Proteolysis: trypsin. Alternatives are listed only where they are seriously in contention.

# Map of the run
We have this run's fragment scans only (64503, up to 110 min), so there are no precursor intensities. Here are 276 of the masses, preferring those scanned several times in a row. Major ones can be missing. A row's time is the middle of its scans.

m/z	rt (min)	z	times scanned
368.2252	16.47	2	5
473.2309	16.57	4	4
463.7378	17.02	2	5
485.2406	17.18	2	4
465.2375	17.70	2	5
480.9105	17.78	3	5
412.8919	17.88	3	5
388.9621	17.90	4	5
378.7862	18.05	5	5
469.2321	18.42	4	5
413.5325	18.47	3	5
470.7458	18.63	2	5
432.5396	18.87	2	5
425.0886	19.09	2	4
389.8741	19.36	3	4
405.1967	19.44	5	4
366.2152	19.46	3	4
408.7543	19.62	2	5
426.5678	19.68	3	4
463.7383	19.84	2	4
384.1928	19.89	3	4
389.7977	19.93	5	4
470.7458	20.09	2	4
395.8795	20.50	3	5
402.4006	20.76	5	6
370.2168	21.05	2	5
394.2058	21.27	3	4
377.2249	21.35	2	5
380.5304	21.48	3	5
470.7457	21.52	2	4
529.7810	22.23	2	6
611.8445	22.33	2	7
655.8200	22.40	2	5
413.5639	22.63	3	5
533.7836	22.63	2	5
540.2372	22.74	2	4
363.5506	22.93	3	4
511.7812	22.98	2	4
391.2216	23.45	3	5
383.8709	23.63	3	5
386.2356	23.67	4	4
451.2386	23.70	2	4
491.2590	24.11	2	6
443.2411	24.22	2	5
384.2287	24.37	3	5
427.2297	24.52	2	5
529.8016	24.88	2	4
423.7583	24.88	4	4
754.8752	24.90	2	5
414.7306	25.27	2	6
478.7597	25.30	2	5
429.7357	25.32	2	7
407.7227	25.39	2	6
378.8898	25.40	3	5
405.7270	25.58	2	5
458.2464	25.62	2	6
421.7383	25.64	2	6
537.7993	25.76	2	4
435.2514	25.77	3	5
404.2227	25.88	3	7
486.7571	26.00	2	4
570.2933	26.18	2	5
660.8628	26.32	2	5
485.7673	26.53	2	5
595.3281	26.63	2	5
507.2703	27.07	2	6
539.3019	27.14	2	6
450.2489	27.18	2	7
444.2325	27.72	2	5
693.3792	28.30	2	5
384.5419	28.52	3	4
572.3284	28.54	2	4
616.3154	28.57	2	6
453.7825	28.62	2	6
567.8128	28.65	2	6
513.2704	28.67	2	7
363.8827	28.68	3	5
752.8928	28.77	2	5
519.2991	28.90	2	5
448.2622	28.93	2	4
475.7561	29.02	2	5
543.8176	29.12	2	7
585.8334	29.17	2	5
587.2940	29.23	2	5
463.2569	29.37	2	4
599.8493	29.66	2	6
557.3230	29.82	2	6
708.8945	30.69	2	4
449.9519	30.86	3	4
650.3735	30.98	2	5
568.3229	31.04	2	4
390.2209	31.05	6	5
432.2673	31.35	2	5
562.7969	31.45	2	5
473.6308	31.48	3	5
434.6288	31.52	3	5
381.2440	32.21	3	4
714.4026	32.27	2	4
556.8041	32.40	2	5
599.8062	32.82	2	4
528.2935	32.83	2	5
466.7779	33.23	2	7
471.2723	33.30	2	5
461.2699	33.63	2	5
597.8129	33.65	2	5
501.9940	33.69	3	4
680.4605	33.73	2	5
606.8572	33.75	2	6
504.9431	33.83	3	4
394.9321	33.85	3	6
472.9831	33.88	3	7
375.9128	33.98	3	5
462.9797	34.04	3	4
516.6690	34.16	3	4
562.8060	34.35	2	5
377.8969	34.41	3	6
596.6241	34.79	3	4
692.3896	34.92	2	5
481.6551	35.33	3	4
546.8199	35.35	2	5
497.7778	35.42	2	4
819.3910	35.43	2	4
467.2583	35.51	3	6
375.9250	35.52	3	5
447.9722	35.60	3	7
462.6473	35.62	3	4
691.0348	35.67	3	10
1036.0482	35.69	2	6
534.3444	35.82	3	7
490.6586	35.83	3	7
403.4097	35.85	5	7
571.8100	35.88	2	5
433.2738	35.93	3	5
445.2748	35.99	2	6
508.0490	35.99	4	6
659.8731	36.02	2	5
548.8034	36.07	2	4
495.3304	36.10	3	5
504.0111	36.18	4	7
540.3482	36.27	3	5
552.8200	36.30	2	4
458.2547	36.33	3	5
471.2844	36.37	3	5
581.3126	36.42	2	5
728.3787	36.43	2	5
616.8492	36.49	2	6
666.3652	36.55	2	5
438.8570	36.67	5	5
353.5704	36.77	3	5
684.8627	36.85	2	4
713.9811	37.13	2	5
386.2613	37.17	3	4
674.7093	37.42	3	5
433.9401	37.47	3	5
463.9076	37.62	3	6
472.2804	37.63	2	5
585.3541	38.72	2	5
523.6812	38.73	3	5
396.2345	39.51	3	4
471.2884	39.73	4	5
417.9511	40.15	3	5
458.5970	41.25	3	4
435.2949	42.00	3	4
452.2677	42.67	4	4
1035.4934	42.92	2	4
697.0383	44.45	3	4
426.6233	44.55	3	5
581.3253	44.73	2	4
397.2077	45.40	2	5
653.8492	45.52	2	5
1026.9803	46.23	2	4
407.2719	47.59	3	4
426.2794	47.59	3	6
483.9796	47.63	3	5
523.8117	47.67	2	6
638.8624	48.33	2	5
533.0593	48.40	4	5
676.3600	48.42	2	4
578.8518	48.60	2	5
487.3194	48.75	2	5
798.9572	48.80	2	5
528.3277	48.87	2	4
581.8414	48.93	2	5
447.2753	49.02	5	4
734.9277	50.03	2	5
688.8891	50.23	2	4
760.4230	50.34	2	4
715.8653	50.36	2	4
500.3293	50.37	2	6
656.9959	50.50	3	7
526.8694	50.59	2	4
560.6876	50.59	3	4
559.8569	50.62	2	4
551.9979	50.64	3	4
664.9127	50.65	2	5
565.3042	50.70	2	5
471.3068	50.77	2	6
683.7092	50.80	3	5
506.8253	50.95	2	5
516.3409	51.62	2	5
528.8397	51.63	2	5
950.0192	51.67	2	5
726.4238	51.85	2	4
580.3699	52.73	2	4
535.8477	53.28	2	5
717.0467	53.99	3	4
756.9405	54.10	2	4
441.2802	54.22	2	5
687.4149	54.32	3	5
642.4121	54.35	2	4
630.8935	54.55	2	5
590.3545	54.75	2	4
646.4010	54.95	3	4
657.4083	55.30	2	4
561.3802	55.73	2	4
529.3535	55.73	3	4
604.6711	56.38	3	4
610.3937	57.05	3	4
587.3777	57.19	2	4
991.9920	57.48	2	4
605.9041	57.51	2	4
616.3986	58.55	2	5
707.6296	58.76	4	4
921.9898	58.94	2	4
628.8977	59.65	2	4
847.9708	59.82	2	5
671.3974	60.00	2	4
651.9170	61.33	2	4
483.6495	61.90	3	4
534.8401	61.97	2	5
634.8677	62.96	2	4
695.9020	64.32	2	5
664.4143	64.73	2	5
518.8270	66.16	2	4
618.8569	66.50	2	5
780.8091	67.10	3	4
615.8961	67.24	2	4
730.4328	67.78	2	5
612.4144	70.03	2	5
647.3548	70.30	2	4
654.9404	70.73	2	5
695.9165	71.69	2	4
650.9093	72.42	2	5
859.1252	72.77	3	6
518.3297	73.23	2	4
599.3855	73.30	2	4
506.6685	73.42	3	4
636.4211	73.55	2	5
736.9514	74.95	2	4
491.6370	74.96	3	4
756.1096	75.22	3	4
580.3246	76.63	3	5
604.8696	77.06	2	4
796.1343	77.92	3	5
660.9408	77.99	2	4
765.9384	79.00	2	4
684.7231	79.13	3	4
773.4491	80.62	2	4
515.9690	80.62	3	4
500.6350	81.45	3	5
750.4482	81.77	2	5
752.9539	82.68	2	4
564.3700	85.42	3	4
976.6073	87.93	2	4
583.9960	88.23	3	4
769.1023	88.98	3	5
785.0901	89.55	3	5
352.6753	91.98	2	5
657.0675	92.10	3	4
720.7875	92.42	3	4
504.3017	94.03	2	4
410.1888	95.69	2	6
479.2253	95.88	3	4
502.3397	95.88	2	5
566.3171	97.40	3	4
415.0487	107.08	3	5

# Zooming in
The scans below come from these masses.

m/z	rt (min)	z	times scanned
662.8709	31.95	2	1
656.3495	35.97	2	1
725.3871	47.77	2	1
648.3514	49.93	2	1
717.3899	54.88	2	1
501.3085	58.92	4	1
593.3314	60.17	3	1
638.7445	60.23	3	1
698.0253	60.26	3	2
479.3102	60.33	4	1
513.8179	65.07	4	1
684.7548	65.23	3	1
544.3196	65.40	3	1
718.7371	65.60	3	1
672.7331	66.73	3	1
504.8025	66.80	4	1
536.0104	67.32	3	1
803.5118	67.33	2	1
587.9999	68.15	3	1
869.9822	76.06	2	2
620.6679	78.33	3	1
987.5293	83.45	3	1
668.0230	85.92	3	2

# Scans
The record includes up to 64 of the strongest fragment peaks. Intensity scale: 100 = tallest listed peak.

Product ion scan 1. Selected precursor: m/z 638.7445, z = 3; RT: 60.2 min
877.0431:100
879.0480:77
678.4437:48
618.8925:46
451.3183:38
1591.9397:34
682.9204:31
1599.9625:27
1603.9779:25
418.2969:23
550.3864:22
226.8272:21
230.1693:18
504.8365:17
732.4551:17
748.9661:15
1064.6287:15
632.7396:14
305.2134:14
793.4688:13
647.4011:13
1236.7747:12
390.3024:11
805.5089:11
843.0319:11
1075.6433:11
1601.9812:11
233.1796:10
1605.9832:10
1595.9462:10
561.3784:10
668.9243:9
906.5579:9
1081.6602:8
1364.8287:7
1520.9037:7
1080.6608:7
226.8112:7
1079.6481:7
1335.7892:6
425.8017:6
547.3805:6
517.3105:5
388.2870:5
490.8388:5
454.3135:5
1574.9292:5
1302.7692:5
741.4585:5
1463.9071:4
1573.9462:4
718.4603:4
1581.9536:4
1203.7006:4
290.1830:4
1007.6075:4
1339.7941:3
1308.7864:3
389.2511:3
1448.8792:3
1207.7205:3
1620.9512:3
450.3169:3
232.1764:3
Peak annotations: 305.2134 -> whole tag, 390.3024 -> a1, 418.2969 -> b1, 425.8017 -> b2 2+, 451.3183 -> y1, 454.3135 -> b3 2+, 504.8365 -> b4 2+, 550.3864 -> y2, 561.3784 -> b5 2+, 618.8925 -> b6 2+, 632.7396 -> prec-H2O 3+, 647.4011 -> b7 2+, 678.4437 -> y4, 682.9204 -> b8 2+, 732.4551 -> b9 2+, 748.9661 -> y9 2+, 793.4688 -> y5, 906.5579 -> y6, 1007.6075 -> y7, 1064.6287 -> y8, 1236.7747 -> b6, 1364.8287 -> b8, 1463.9071 -> b9
Peptide call: [TMTpro]-IK[TMTpro]GTLDGAVK[TMTpro] (99%)

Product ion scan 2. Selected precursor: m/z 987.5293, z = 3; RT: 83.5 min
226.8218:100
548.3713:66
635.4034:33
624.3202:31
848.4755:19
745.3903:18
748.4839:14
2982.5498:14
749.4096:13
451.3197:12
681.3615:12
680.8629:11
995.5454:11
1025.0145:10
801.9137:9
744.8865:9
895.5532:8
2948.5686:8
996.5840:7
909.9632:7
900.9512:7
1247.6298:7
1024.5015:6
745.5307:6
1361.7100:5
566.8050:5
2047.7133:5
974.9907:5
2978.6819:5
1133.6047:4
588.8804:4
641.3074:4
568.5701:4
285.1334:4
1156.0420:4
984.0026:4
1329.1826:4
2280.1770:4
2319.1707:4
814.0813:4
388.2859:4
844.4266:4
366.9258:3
Peak annotations: 285.1334 -> internal-FH, 451.3197 -> y1, 548.3713 -> y2, 566.8050 -> b9 2+, 624.3202 -> b10 2+, 635.4034 -> y3, 680.8629 -> b11 2+, 681.3615 -> b11 2+ iso1, 744.8865 -> b12 2+, 748.4839 -> y4, 749.4096 -> b6, 801.9137 -> b13 2+, 848.4755 -> b7, 895.5532 -> y5, 900.9512 -> b15-NH3 2+, 995.5454 -> b8, 1024.5015 -> b17-H2O 2+, 1133.6047 -> y17-NH3 2+, 1247.6298 -> b10
Peptide call: [TMTpro]-TTGGGAVFHDLQNTNFTFLSPK[TMTpro] (99%)

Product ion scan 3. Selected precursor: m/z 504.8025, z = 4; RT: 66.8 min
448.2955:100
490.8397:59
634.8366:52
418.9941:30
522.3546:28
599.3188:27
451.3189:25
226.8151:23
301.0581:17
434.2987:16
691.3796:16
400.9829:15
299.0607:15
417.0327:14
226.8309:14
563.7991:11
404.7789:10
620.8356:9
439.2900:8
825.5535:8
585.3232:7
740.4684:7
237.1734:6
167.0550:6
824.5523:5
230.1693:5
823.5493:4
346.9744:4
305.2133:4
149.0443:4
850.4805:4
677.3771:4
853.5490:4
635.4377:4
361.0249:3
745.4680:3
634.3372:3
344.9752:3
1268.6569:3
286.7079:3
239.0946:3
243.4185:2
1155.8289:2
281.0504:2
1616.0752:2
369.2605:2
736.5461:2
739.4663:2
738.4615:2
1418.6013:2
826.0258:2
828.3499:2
Peak annotations: 305.2133 -> whole tag, 451.3189 -> y1, 522.3546 -> y2, 563.7991 -> b7 2+, 599.3188 -> b8 2+, 634.8366 -> b9 2+, 635.4377 -> y3, 691.3796 -> b10 2+, 1268.6569 -> b9
Peptide call: [TMTpro]-GRPYFNSAALIAK[TMTpro] (99%)

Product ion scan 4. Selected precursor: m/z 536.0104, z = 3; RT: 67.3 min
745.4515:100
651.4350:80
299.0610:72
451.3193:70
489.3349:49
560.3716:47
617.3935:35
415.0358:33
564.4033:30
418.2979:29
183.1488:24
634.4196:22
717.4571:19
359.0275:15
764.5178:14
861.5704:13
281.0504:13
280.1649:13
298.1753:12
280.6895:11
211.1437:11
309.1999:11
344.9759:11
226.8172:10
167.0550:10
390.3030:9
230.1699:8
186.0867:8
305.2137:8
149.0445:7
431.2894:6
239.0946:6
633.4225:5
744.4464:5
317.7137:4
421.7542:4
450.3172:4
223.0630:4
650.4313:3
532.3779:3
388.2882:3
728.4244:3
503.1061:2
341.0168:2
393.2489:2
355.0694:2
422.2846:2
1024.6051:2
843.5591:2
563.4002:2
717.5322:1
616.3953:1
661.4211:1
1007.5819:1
Peak annotations: 183.1488 -> internal-PL-CO, 186.0867 -> internal-GQ, 211.1437 -> internal-PL, 280.1649 -> internal-PLS-H2O, 298.1753 -> internal-PLS, 305.2137 -> whole tag, 390.3030 -> a1, 418.2979 -> b1, 422.2846 -> y5-H2O 2+, 431.2894 -> y5 2+, 451.3193 -> y1, 489.3349 -> b2, 532.3779 -> a3, 560.3716 -> b3, 564.4033 -> y2, 617.3935 -> b4, 633.4225 -> y3-H2O, 651.4350 -> y3, 717.4571 -> a5, 728.4244 -> b5-NH3, 745.4515 -> b5, 764.5178 -> y4, 843.5591 -> y5-H2O, 861.5704 -> y5, 1024.6051 -> b8-H2O
Peptide call: [TMTpro]-IAAGQPLSIK[TMTpro] (99%)

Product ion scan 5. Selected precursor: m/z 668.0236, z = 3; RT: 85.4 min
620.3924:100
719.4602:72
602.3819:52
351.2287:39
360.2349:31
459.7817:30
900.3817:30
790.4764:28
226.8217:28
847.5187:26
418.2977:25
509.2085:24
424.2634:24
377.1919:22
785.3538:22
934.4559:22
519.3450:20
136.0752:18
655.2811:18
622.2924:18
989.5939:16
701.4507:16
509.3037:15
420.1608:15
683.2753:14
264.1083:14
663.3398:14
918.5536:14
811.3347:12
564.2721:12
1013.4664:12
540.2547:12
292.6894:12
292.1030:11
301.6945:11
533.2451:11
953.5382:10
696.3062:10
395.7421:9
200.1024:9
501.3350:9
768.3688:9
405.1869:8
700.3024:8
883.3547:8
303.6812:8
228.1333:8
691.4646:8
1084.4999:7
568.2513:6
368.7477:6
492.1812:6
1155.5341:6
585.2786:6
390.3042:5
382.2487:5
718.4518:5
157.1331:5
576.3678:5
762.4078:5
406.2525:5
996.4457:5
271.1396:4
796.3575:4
Peak annotations: 136.0752 -> imm(Y), 564.2721 -> y6, 663.3398 -> y7, 762.4078 -> y8, 934.4559 -> y10
Peptide call: [TMTpro]-GYPLAYVGDVVGTGSSR (90%)

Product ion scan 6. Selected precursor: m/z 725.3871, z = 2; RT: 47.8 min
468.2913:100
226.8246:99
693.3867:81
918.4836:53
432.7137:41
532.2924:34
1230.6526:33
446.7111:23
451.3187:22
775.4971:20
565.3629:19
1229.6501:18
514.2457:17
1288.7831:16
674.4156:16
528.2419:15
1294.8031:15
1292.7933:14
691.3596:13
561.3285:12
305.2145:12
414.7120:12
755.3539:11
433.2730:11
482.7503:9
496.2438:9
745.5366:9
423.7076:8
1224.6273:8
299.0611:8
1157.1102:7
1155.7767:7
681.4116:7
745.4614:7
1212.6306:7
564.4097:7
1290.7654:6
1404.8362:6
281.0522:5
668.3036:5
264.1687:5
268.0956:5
Peak annotations: 305.2145 -> whole tag, 433.2730 -> b1, 468.2913 -> y4-CH4SO, 532.2924 -> y4, 561.3285 -> b2, 674.4156 -> b3, 693.3867 -> prec-CH4SO 2+, 918.4836 -> b5
Peptide call: [TMTpro]-QQIEDPIM[Oxidation]R (95%)

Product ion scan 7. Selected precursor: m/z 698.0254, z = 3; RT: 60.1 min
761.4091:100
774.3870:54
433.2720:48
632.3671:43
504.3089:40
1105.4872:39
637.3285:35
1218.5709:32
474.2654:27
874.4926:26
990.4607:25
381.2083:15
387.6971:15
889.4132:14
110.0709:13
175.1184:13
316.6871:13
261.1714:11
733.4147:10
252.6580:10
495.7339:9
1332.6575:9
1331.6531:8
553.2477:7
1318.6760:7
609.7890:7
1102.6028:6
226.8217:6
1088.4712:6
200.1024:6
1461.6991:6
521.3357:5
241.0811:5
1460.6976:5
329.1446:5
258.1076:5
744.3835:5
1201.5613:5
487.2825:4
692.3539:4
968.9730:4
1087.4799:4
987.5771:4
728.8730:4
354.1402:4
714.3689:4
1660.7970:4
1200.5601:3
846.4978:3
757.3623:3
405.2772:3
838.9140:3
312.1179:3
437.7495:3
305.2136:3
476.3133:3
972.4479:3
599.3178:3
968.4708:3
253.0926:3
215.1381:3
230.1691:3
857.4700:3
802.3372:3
Peak annotations: 110.0709 -> imm(H), 175.1184 -> y1, 200.1024 -> internal-AQ, 253.0926 -> internal-DH, 258.1076 -> internal-QE, 305.2136 -> whole tag, 329.1446 -> internal-AQE, 354.1402 -> internal-TDH, 387.6971 -> y6 2+, 405.2772 -> a1, 433.2720 -> b1, 474.2654 -> y4, 476.3133 -> a2, 487.2825 -> b2-NH3, 495.7339 -> y8 2+, 504.3089 -> b2, 553.2477 -> y9 2+, 609.7890 -> y10 2+, 632.3671 -> b3, 637.3285 -> y5, 692.3539 -> prec-NH3 3+, 733.4147 -> a4, 744.3835 -> b4-NH3, 757.3623 -> y6-NH3, 761.4091 -> b4, 774.3870 -> y6, 846.4978 -> a5, 857.4700 -> b5-NH3, 874.4926 -> b5, 889.4132 -> y7, 972.4479 -> y8-H2O, 987.5771 -> b6, 990.4607 -> y8, 1087.4799 -> y9-H2O, 1102.6028 -> b7, 1105.4872 -> y9, 1200.5601 -> y10-H2O, 1201.5613 -> y10-H2O iso1, 1218.5709 -> y10, 1318.6760 -> b9, 1331.6531 -> y11, 1332.6575 -> y11 iso1, 1460.6976 -> y12, 1461.6991 -> y12 iso1
Peptide call: [TMTpro]-QAQEILDTDHYGLER (99%)

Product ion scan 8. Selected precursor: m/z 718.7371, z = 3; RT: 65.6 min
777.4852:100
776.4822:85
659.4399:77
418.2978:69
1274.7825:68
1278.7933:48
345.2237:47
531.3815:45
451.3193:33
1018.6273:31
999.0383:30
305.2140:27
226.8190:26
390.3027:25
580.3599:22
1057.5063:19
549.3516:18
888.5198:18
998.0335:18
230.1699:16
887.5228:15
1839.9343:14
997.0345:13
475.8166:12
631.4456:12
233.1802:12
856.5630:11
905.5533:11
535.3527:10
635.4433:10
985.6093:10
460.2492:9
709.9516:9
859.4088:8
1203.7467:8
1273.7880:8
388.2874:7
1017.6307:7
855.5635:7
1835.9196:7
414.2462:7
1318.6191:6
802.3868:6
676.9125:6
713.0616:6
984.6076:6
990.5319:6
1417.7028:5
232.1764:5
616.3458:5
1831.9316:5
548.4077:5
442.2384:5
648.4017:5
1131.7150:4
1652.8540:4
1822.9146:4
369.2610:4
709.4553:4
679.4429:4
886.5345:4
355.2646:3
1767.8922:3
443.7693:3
Peak annotations: 305.2140 -> whole tag, 345.2237 -> y3, 369.2610 -> b1 2+, 442.2384 -> y4-H2O, 460.2492 -> y4, 475.8166 -> b3 2+, 549.3516 -> b4 2+, 648.4017 -> b6 2+, 676.9125 -> b7 2+, 713.0616 -> prec-NH3 3+, 802.3868 -> y7, 859.4088 -> y8, 1057.5063 -> y10, 1318.6191 -> y12
Peptide call: [TMTpro]-K[TMTpro]VNFPTGPMNN[Deamidated]GLR (98%)

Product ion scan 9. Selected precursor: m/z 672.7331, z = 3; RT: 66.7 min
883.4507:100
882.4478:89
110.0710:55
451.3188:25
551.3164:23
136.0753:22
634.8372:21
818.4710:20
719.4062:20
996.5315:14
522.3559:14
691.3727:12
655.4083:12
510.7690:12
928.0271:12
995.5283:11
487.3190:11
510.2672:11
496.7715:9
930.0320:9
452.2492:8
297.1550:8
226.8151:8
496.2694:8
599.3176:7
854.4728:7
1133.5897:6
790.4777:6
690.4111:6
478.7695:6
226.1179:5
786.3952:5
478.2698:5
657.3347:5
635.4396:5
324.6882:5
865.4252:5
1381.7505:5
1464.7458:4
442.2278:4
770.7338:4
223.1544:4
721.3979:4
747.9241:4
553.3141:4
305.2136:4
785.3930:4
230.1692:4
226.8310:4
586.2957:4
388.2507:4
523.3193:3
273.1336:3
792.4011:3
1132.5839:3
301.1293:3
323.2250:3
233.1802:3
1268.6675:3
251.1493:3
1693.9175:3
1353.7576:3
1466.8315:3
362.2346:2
The same neutral mass as scan 3, in a different charge state and at about the same time. Recurring here: scan 3's b8 2+, b9, b9 2+, b10 2+, y1, y2 and y3.
Peak annotations: 136.0753 -> imm(Y), 305.2136 -> whole tag, 362.2346 -> b1, 451.3188 -> y1, 522.3559 -> y2, 599.3176 -> b8 2+, 634.8372 -> b9 2+, 635.4396 -> y3, 691.3727 -> b10 2+, 747.9241 -> b11 2+, 1268.6675 -> b9, 1353.7576 -> a10, 1381.7505 -> b10
Peptide call: [TMTpro]-GRPYFNSAALIAK[TMTpro] (99%)
Probable co-eluting peptide: [TMTpro]-M[Oxidation]VPAYHLPQAYTFR, 3+, precursor 672.02. Ions: 551.3164 -> b2, 586.2957 -> y4, 657.3347 -> y5, 719.4062 -> b4, 785.3930 -> y6, 882.4478 -> y7, 995.5283 -> y8, 1132.5839 -> y9

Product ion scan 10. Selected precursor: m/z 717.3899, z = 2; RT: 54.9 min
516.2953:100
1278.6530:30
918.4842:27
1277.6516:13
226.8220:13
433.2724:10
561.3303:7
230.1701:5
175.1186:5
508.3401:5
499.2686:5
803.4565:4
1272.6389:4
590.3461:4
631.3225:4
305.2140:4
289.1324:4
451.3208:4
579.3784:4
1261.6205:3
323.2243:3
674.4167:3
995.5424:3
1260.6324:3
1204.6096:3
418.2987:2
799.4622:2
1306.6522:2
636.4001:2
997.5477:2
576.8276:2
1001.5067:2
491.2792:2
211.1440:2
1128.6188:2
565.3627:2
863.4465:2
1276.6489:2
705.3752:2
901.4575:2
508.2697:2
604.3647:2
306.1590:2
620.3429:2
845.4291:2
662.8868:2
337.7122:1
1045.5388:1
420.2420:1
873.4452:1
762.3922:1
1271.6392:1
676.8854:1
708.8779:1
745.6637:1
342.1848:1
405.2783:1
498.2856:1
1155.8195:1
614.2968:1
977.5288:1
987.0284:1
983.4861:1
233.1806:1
Compared with scan 6, this peptide measures about 15.99 Da lighter. Shared peaks include that scan's b1, b2, b3 and b5. Moved by the same mass: scan 6's y4 to 516.2953.
Peak annotations: 175.1186 -> y1, 211.1440 -> internal-PI, 289.1324 -> y2-NH3, 305.2140 -> whole tag, 306.1590 -> y2, 342.1848 -> internal-PIM, 405.2783 -> a1, 433.2724 -> b1, 498.2856 -> y4-H2O, 499.2686 -> y4-NH3, 516.2953 -> y4, 561.3303 -> b2, 614.2968 -> y5-NH3, 631.3225 -> y5, 674.4167 -> b3, 708.8779 -> prec-NH3 2+, 803.4565 -> b4, 873.4452 -> y7, 901.4575 -> b5-NH3, 918.4842 -> b5, 1001.5067 -> y8, 1128.6188 -> b7
Peptide call: [TMTpro]-QQIEDPIMR (99%)

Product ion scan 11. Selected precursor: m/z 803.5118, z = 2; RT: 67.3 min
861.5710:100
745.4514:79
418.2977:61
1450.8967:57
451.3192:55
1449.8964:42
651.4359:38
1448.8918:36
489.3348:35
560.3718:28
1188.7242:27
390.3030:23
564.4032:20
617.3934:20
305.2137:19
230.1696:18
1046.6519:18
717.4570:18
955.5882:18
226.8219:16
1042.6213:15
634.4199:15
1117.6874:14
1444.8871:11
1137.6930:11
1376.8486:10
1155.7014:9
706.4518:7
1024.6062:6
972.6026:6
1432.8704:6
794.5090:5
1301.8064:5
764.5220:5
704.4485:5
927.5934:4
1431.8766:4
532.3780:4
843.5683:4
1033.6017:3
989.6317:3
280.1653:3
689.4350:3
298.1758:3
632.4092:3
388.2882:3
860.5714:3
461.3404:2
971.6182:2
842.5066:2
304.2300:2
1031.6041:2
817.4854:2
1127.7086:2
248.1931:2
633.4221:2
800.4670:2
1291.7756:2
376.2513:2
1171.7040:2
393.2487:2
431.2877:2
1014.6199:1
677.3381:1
Same neutral mass as scan 4, at another charge and at about the same time. The peaks in common include scan 4's b4, b5, y1, y2, y3, y4, y5 and y5 2+.
Peak annotations: 280.1653 -> internal-PLS-H2O, 298.1758 -> internal-PLS, 305.2137 -> whole tag, 390.3030 -> a1, 418.2977 -> b1, 431.2877 -> y5 2+, 451.3192 -> y1, 461.3404 -> a2, 489.3348 -> b2, 532.3780 -> a3, 560.3718 -> b3, 564.4032 -> y2, 617.3934 -> b4, 633.4221 -> y3-H2O, 651.4359 -> y3, 717.4570 -> a5, 745.4514 -> b5, 764.5220 -> y4, 794.5090 -> prec-H2O 2+, 842.5066 -> b6, 843.5683 -> y5-H2O, 861.5710 -> y5, 927.5934 -> a7, 955.5882 -> b7, 971.6182 -> y6-H2O, 972.6026 -> y6-NH3, 989.6317 -> y6, 1014.6199 -> a8, 1024.6062 -> b8-H2O, 1042.6213 -> b8, 1046.6519 -> y7, 1117.6874 -> y8, 1127.7086 -> a9, 1137.6930 -> b9-H2O, 1155.7014 -> b9, 1171.7040 -> y9-NH3, 1188.7242 -> y9
Peptide call: [TMTpro]-IAAGQPLSIK[TMTpro] (99%)

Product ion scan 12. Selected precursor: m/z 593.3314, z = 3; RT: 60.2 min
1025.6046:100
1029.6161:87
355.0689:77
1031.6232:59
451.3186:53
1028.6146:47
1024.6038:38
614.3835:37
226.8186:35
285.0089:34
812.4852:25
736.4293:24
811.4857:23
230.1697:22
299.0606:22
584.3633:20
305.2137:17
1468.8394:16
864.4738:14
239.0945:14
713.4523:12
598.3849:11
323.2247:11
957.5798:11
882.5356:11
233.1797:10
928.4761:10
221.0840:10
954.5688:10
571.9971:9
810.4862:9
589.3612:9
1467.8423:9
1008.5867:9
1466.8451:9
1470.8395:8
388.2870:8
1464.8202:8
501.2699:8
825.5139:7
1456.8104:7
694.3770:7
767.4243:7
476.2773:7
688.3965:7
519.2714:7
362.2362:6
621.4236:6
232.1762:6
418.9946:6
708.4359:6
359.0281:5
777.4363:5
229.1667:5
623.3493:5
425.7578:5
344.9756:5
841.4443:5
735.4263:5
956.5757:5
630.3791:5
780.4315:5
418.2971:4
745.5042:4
Peak annotations: 305.2137 -> whole tag, 425.7578 -> y4 2+, 451.3186 -> y1, 571.9971 -> prec-CH4SO 3+, 614.3835 -> y2, 630.3791 -> b3-CH4SO, 694.3770 -> b3, 713.4523 -> y3, 841.4443 -> b4, 864.4738 -> b5-CH4SO, 928.4761 -> b5
Peptide call: [TMTpro]-M[Oxidation]IEFSHVYK[TMTpro] (90%)

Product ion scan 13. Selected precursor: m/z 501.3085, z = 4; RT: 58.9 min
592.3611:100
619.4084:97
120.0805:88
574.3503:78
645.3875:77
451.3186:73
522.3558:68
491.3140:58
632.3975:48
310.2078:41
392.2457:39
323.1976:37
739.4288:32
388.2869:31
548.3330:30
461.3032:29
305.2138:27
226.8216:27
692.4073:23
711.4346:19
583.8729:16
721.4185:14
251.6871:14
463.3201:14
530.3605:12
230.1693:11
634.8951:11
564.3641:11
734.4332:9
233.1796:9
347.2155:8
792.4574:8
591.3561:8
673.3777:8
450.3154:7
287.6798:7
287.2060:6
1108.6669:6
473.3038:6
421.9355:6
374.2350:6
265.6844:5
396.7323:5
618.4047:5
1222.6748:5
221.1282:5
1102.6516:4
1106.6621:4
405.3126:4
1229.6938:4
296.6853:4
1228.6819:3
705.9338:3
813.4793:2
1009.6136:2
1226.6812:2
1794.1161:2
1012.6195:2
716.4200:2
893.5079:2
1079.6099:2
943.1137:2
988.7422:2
Peak annotations: 120.0805 -> imm(F), 305.2138 -> whole tag, 310.2078 -> y3 2+, 392.2457 -> b1, 421.9355 -> y6 3+, 451.3186 -> y1, 463.3201 -> a2, 473.3038 -> b2-H2O, 491.3140 -> b2, 522.3558 -> y2, 530.3605 -> internal-PK[TMTpro], 548.3330 -> internal-K[TMTpro]D, 564.3641 -> a3, 574.3503 -> b3-H2O, 583.8729 -> y5 2+, 592.3611 -> b3, 619.4084 -> y3, 632.3975 -> y6 2+, 634.8951 -> b6 2+, 645.3875 -> internal-PK[TMTpro]D, 692.4073 -> b7 2+, 705.9338 -> y7 2+, 711.4346 -> a4, 716.4200 -> y4-H2O, 721.4185 -> b4-H2O, 734.4332 -> y4, 739.4288 -> b4, 792.4574 -> internal-FPK[TMTpro]D, 813.4793 -> internal-PK[TMTpro]DPA
Peptide call: [TMTpro]-SVTFPK[TMTpro]DPAK[TMTpro] (99%)

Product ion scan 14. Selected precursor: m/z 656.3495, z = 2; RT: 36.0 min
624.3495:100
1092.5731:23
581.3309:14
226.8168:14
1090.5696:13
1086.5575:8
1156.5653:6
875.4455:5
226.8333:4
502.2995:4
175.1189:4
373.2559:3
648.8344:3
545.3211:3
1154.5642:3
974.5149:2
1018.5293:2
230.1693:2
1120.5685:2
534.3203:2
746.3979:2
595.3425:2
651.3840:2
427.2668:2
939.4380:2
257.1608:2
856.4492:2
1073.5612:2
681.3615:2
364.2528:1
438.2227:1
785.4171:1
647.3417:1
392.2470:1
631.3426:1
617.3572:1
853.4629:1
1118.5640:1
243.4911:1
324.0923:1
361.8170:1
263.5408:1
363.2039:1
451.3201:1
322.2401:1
Peak annotations: 175.1189 -> y1, 257.1608 -> y2-NH3, 364.2528 -> a1, 373.2559 -> y3, 392.2470 -> b1, 502.2995 -> y4, 534.3203 -> b3, 617.3572 -> b4-CH4SO, 624.3495 -> prec-CH4SO 2+, 631.3426 -> y5, 647.3417 -> prec-H2O 2+, 681.3615 -> b4, 746.3979 -> b5-CH4SO, 785.4171 -> y7-CH4SO, 856.4492 -> y8-CH4SO, 875.4455 -> b6-CH4SO, 939.4380 -> b6, 974.5149 -> b7-CH4SO
Peptide call: [TMTpro]-SAAM[Oxidation]EEVVR (90%)

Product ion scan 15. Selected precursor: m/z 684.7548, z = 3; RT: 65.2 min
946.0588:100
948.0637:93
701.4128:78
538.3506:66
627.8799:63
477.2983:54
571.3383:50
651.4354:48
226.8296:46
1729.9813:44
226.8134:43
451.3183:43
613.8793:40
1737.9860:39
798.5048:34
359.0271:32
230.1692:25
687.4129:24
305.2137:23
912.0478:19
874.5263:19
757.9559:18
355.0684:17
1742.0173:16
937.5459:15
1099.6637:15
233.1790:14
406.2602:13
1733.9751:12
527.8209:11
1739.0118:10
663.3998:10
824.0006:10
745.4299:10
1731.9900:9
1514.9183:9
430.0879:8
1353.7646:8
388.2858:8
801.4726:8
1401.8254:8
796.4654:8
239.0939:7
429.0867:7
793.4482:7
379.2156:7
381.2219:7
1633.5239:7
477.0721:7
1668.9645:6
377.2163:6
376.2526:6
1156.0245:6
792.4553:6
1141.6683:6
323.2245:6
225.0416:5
Peak annotations: 305.2137 -> whole tag, 406.2602 -> b1, 451.3183 -> y1, 477.2983 -> b3 2+, 527.8209 -> b4 2+, 538.3506 -> y2, 571.3383 -> b5 2+, 627.8799 -> b6 2+, 651.4354 -> y3, 701.4128 -> b7 2+, 757.9559 -> b8 2+, 798.5048 -> y4, 801.4726 -> b9 2+, 824.0006 -> y9 2+, 1099.6637 -> y7, 1141.6683 -> b5, 1401.8254 -> b7
Peptide call: [TMTpro]-TK[TMTpro]DTSLFISK[TMTpro] (99%)

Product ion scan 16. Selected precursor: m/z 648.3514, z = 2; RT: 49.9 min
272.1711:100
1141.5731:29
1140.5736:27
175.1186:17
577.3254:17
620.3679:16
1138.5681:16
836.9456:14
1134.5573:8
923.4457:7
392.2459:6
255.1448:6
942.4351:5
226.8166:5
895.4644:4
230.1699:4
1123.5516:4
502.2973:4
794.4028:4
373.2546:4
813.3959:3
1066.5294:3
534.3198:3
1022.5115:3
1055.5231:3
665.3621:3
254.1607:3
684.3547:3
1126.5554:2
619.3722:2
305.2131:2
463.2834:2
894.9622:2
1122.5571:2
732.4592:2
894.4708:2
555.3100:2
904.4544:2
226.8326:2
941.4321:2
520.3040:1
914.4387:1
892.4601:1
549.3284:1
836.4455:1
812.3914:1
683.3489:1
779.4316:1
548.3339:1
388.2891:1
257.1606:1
Relative to scan 14, the neutral mass is about 16.00 Da lighter. The peaks in common include that scan's b1, b3, y1, y3 and y4. Shifted by that mass: scan 14's b4 to 665.3621, b6 to 923.4457.
Peak annotations: 175.1186 -> y1, 257.1606 -> y2-NH3, 305.2131 -> whole tag, 373.2546 -> y3, 392.2459 -> b1, 463.2834 -> b2, 502.2973 -> y4, 534.3198 -> b3, 665.3621 -> b4, 794.4028 -> b5, 904.4544 -> y8, 923.4457 -> b6, 1022.5115 -> b7
Peptide call: [TMTpro]-SAAMEEVVR (99%)
Probable co-eluting peptide: [TMTpro]-SYEEELAK[TMTpro]DPR, 3+, precursor 649.02. Ions: 272.1711 -> y2, 555.3100 -> b2, 684.3547 -> b3, 813.3959 -> b4, 942.4351 -> b5, 1055.5231 -> b6, 1126.5554 -> b7

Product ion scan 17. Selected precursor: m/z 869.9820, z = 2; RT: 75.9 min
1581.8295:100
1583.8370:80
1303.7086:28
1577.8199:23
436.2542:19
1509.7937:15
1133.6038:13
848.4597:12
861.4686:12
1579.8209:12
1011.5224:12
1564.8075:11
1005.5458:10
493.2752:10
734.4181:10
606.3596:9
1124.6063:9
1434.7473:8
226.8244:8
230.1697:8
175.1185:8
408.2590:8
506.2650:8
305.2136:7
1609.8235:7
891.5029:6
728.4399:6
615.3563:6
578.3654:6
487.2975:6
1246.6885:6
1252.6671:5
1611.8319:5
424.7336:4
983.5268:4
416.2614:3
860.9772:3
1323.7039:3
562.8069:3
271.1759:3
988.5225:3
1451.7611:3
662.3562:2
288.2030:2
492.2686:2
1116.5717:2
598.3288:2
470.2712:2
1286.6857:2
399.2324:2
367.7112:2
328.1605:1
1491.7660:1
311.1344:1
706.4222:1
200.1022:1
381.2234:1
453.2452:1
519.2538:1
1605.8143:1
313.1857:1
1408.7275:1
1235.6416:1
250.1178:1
Peak annotations: 175.1185 -> y1, 200.1022 -> internal-QA, 271.1759 -> y2-NH3, 288.2030 -> y2, 305.2136 -> whole tag, 313.1857 -> internal-LQA, 328.1605 -> internal-QAQ, 399.2324 -> y3-NH3, 408.2590 -> a1, 416.2614 -> y3, 436.2542 -> b1, 470.2712 -> y4-NH3, 487.2975 -> y4, 493.2752 -> b2, 519.2538 -> internal-LQNY, 578.3654 -> a3, 598.3288 -> y5-NH3, 606.3596 -> b3, 615.3563 -> y5, 706.4222 -> a4, 728.4399 -> y6, 734.4181 -> b4, 848.4597 -> b5, 860.9772 -> prec-H2O 2+, 861.4686 -> prec-NH3 2+, 891.5029 -> y7, 983.5268 -> a6, 988.5225 -> y8-NH3, 1005.5458 -> y8, 1011.5224 -> b6, 1116.5717 -> y9-NH3, 1124.6063 -> b7, 1133.6038 -> y9, 1235.6416 -> b8-NH3, 1246.6885 -> y10, 1252.6671 -> b8, 1286.6857 -> y11-NH3, 1303.7086 -> y11, 1323.7039 -> b9, 1434.7473 -> b10-NH3, 1451.7611 -> b10
Peptide call: [TMTpro]-MGLQNYLQAQIR (99%)

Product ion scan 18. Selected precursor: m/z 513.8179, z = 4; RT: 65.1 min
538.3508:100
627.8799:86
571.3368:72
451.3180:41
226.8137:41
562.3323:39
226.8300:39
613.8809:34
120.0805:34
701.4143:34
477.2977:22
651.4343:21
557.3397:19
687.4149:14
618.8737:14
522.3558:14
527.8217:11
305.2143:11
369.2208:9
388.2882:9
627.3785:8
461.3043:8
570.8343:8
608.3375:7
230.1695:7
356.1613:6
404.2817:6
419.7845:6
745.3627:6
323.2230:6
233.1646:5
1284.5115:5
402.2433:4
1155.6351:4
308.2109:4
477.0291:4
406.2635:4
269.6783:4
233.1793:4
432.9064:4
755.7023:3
The same neutral mass as scan 15, at another charge and at about the same time. Recurring here: that scan's b3 2+, b4 2+, b5 2+, b6 2+, b7 2+, y1, y2 and y3.
Peak annotations: 120.0805 -> imm(F), 269.6783 -> y2 2+, 305.2143 -> whole tag, 406.2635 -> b1, 419.7845 -> b2 2+, 451.3180 -> y1, 477.2977 -> b3 2+, 527.8217 -> b4 2+, 538.3508 -> y2, 562.3323 -> b5-H2O 2+, 571.3368 -> b5 2+, 618.8737 -> b6-H2O 2+, 627.8799 -> b6 2+, 651.4343 -> y3, 701.4143 -> b7 2+
Peptide call: [TMTpro]-TK[TMTpro]DTSLFISK[TMTpro] (99%)

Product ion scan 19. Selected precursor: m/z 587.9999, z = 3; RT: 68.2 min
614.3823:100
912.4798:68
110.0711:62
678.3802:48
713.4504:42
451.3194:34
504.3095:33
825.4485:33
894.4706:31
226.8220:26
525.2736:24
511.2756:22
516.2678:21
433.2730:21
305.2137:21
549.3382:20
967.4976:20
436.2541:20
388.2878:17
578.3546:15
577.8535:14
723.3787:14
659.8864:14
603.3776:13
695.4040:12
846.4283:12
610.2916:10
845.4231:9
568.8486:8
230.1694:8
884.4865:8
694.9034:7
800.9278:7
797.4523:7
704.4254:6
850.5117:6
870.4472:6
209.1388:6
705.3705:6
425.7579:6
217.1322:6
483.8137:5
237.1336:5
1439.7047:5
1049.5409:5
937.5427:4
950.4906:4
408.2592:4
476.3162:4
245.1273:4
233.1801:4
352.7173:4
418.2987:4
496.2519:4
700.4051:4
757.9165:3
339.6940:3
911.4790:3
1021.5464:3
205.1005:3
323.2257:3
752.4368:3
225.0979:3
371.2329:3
Compared with scan 12, this peptide measures about 15.99 Da lighter. The peaks in common include that scan's y1, y2, y3 and y4 2+. Shifted by that mass: scan 12's b3 to 678.3802, b4 to 825.4485, b5 to 912.4798.
Peak annotations: 110.0711 -> imm(H), 209.1388 -> internal-HV-CO, 225.0979 -> internal-SH, 237.1336 -> internal-HV, 305.2137 -> whole tag, 408.2592 -> a1, 425.7579 -> y4 2+, 436.2541 -> b1, 451.3194 -> y1, 516.2678 -> b6-H2O 2+, 525.2736 -> b6 2+, 549.3382 -> b2, 614.3823 -> y2, 678.3802 -> b3, 713.4504 -> y3, 797.4523 -> a4, 825.4485 -> b4, 850.5117 -> y4, 884.4865 -> a5, 894.4706 -> b5-H2O, 912.4798 -> b5, 937.5427 -> y5, 1021.5464 -> a6, 1049.5409 -> b6
Peptide call: [TMTpro]-MIEFSHVYK[TMTpro] (99%)
Probable co-eluting peptide: [TMTpro]-QAVTMDK[TMTpro]PFLNAYSR, 4+, precursor 588.08. Ions: 496.2519 -> y4, 504.3095 -> b2, 603.3776 -> b3, 610.2916 -> y5, 704.4254 -> b4, 723.3787 -> y6, 870.4472 -> y7, 950.4906 -> b6, 967.4976 -> y8

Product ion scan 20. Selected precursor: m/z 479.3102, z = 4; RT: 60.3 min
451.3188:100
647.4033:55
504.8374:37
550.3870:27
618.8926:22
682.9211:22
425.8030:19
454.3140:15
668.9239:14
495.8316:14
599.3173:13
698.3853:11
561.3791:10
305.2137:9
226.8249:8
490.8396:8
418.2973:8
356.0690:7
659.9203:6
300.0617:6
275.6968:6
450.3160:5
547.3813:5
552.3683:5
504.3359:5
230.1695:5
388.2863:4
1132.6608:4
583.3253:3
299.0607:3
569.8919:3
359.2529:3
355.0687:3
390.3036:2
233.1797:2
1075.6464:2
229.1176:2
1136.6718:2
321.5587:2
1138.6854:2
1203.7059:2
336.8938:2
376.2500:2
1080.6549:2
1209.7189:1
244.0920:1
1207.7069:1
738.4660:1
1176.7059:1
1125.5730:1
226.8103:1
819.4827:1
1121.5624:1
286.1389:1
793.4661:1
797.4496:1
The same neutral mass as scan 1, in a different charge state and at about the same time. Recurring here: scan 1's b4 2+, b5 2+, b6 2+, b7 2+, b8 2+, y1, y2 and y5.
Peak annotations: 229.1176 -> internal-LD, 244.0920 -> internal-DGA, 275.6968 -> y2 2+, 286.1389 -> internal-LDG, 305.2137 -> whole tag, 390.3036 -> a1, 418.2973 -> b1, 425.8030 -> b2 2+, 451.3188 -> y1, 454.3140 -> b3 2+, 495.8316 -> b4-H2O 2+, 504.8374 -> b4 2+, 550.3870 -> y2, 552.3683 -> b5-H2O 2+, 561.3791 -> b5 2+, 618.8926 -> b6 2+, 647.4033 -> b7 2+, 682.9211 -> b8 2+, 793.4661 -> y5
Peptide call: [TMTpro]-IK[TMTpro]GTLDGAVK[TMTpro] (99%)

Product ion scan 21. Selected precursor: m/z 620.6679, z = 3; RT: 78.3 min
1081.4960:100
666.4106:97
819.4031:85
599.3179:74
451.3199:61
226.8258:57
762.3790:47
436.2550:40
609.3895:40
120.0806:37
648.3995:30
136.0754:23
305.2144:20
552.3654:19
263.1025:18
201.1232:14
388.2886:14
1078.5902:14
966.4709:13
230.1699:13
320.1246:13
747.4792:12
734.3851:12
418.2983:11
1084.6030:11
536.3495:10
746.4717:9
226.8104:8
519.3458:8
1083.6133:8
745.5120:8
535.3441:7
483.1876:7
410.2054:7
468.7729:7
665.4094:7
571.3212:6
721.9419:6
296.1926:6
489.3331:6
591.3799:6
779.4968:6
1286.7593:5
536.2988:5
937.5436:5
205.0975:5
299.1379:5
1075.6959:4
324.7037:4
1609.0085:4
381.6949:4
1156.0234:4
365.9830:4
Peak annotations: 120.0806 -> imm(F), 136.0754 -> imm(Y), 205.0975 -> internal-GF, 263.1025 -> internal-FD, 296.1926 -> y3-H2O 2+, 305.2144 -> whole tag, 320.1246 -> internal-GFD, 324.7037 -> y4-H2O 2+, 436.2550 -> b1, 451.3199 -> y1, 483.1876 -> internal-YGFD, 535.3441 -> y2-NH3, 552.3654 -> y2, 571.3212 -> a2, 591.3799 -> y3-H2O, 599.3179 -> b2, 609.3895 -> y3, 648.3995 -> y4-H2O, 666.4106 -> y4, 734.3851 -> a3, 762.3790 -> b3, 779.4968 -> y5, 819.4031 -> b4, 966.4709 -> b5, 1081.4960 -> b6
Peptide call: [TMTpro]-MYYGFDIGGTK[TMTpro] (99%)

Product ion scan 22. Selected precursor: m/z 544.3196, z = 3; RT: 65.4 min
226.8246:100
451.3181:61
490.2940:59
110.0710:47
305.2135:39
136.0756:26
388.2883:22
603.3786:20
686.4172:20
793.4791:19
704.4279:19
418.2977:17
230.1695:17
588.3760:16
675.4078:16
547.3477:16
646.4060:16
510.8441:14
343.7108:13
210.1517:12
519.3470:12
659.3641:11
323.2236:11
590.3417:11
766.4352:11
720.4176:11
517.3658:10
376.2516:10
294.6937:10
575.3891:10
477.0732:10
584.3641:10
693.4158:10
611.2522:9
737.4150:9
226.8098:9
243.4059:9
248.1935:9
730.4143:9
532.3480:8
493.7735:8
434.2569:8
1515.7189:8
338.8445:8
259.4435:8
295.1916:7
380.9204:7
Peak annotations: 110.0710 -> imm(H), 136.0756 -> imm(Y), 294.6937 -> y2 2+, 305.2135 -> whole tag, 418.2977 -> b1, 451.3181 -> y1, 517.3658 -> b2, 588.3760 -> y2, 646.4060 -> b3, 675.4078 -> y3, 793.4791 -> b4
Peptide call: [TMTpro]-IVEFYSHK[TMTpro] (99%)

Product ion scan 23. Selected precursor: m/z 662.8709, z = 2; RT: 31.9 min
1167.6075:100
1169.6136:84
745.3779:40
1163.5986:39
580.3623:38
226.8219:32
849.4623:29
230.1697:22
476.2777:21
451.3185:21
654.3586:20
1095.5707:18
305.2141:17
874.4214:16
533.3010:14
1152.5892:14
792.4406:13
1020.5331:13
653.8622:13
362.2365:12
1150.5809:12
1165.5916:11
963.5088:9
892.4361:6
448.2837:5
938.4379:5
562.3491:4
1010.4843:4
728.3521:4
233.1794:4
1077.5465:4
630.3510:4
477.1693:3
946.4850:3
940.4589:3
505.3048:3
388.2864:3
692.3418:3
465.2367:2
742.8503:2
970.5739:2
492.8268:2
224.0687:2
Peak annotations: 305.2141 -> whole tag, 362.2365 -> b1, 448.2837 -> a2, 451.3185 -> y1, 476.2777 -> b2, 505.3048 -> a3, 533.3010 -> b3, 562.3491 -> y2-H2O, 580.3623 -> y2, 630.3510 -> b4, 653.8622 -> prec-H2O 2+, 654.3586 -> prec-NH3 2+, 728.3521 -> b5-NH3, 745.3779 -> b5, 792.4406 -> y4, 849.4623 -> y5, 874.4214 -> b6, 946.4850 -> y6-NH3, 963.5088 -> y6
Peptide call: [TMTpro]-GNGPDEK[TMTpro] (99%)

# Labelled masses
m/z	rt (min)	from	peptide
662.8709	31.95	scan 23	[TMTpro]-GNGPDEK[TMTpro]
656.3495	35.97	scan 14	[TMTpro]-SAAM[Oxidation]EEVVR
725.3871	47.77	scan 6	[TMTpro]-QQIEDPIM[Oxidation]R
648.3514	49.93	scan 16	[TMTpro]-SAAMEEVVR
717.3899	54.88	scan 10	[TMTpro]-QQIEDPIMR
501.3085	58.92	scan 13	[TMTpro]-SVTFPK[TMTpro]DPAK[TMTpro]
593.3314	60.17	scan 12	[TMTpro]-M[Oxidation]IEFSHVYK[TMTpro]
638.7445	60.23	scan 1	[TMTpro]-IK[TMTpro]GTLDGAVK[TMTpro]
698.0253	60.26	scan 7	[TMTpro]-QAQEILDTDHYGLER
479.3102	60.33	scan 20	[TMTpro]-IK[TMTpro]GTLDGAVK[TMTpro]
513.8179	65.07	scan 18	[TMTpro]-TK[TMTpro]DTSLFISK[TMTpro]
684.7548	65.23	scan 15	[TMTpro]-TK[TMTpro]DTSLFISK[TMTpro]
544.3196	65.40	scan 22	[TMTpro]-IVEFYSHK[TMTpro]
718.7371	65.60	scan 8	[TMTpro]-K[TMTpro]VNFPTGPMNN[Deamidated]GLR
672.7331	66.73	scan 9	[TMTpro]-GRPYFNSAALIAK[TMTpro]
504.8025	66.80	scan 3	[TMTpro]-GRPYFNSAALIAK[TMTpro]
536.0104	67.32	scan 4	[TMTpro]-IAAGQPLSIK[TMTpro]
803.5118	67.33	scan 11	[TMTpro]-IAAGQPLSIK[TMTpro]
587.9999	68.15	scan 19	[TMTpro]-MIEFSHVYK[TMTpro]
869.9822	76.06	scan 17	[TMTpro]-MGLQNYLQAQIR
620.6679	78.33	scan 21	[TMTpro]-MYYGFDIGGTK[TMTpro]
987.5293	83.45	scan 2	[TMTpro]-TTGGGAVFHDLQNTNFTFLSPK[TMTpro]
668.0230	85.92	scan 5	[TMTpro]-GYPLAYVGDVVGTGSSR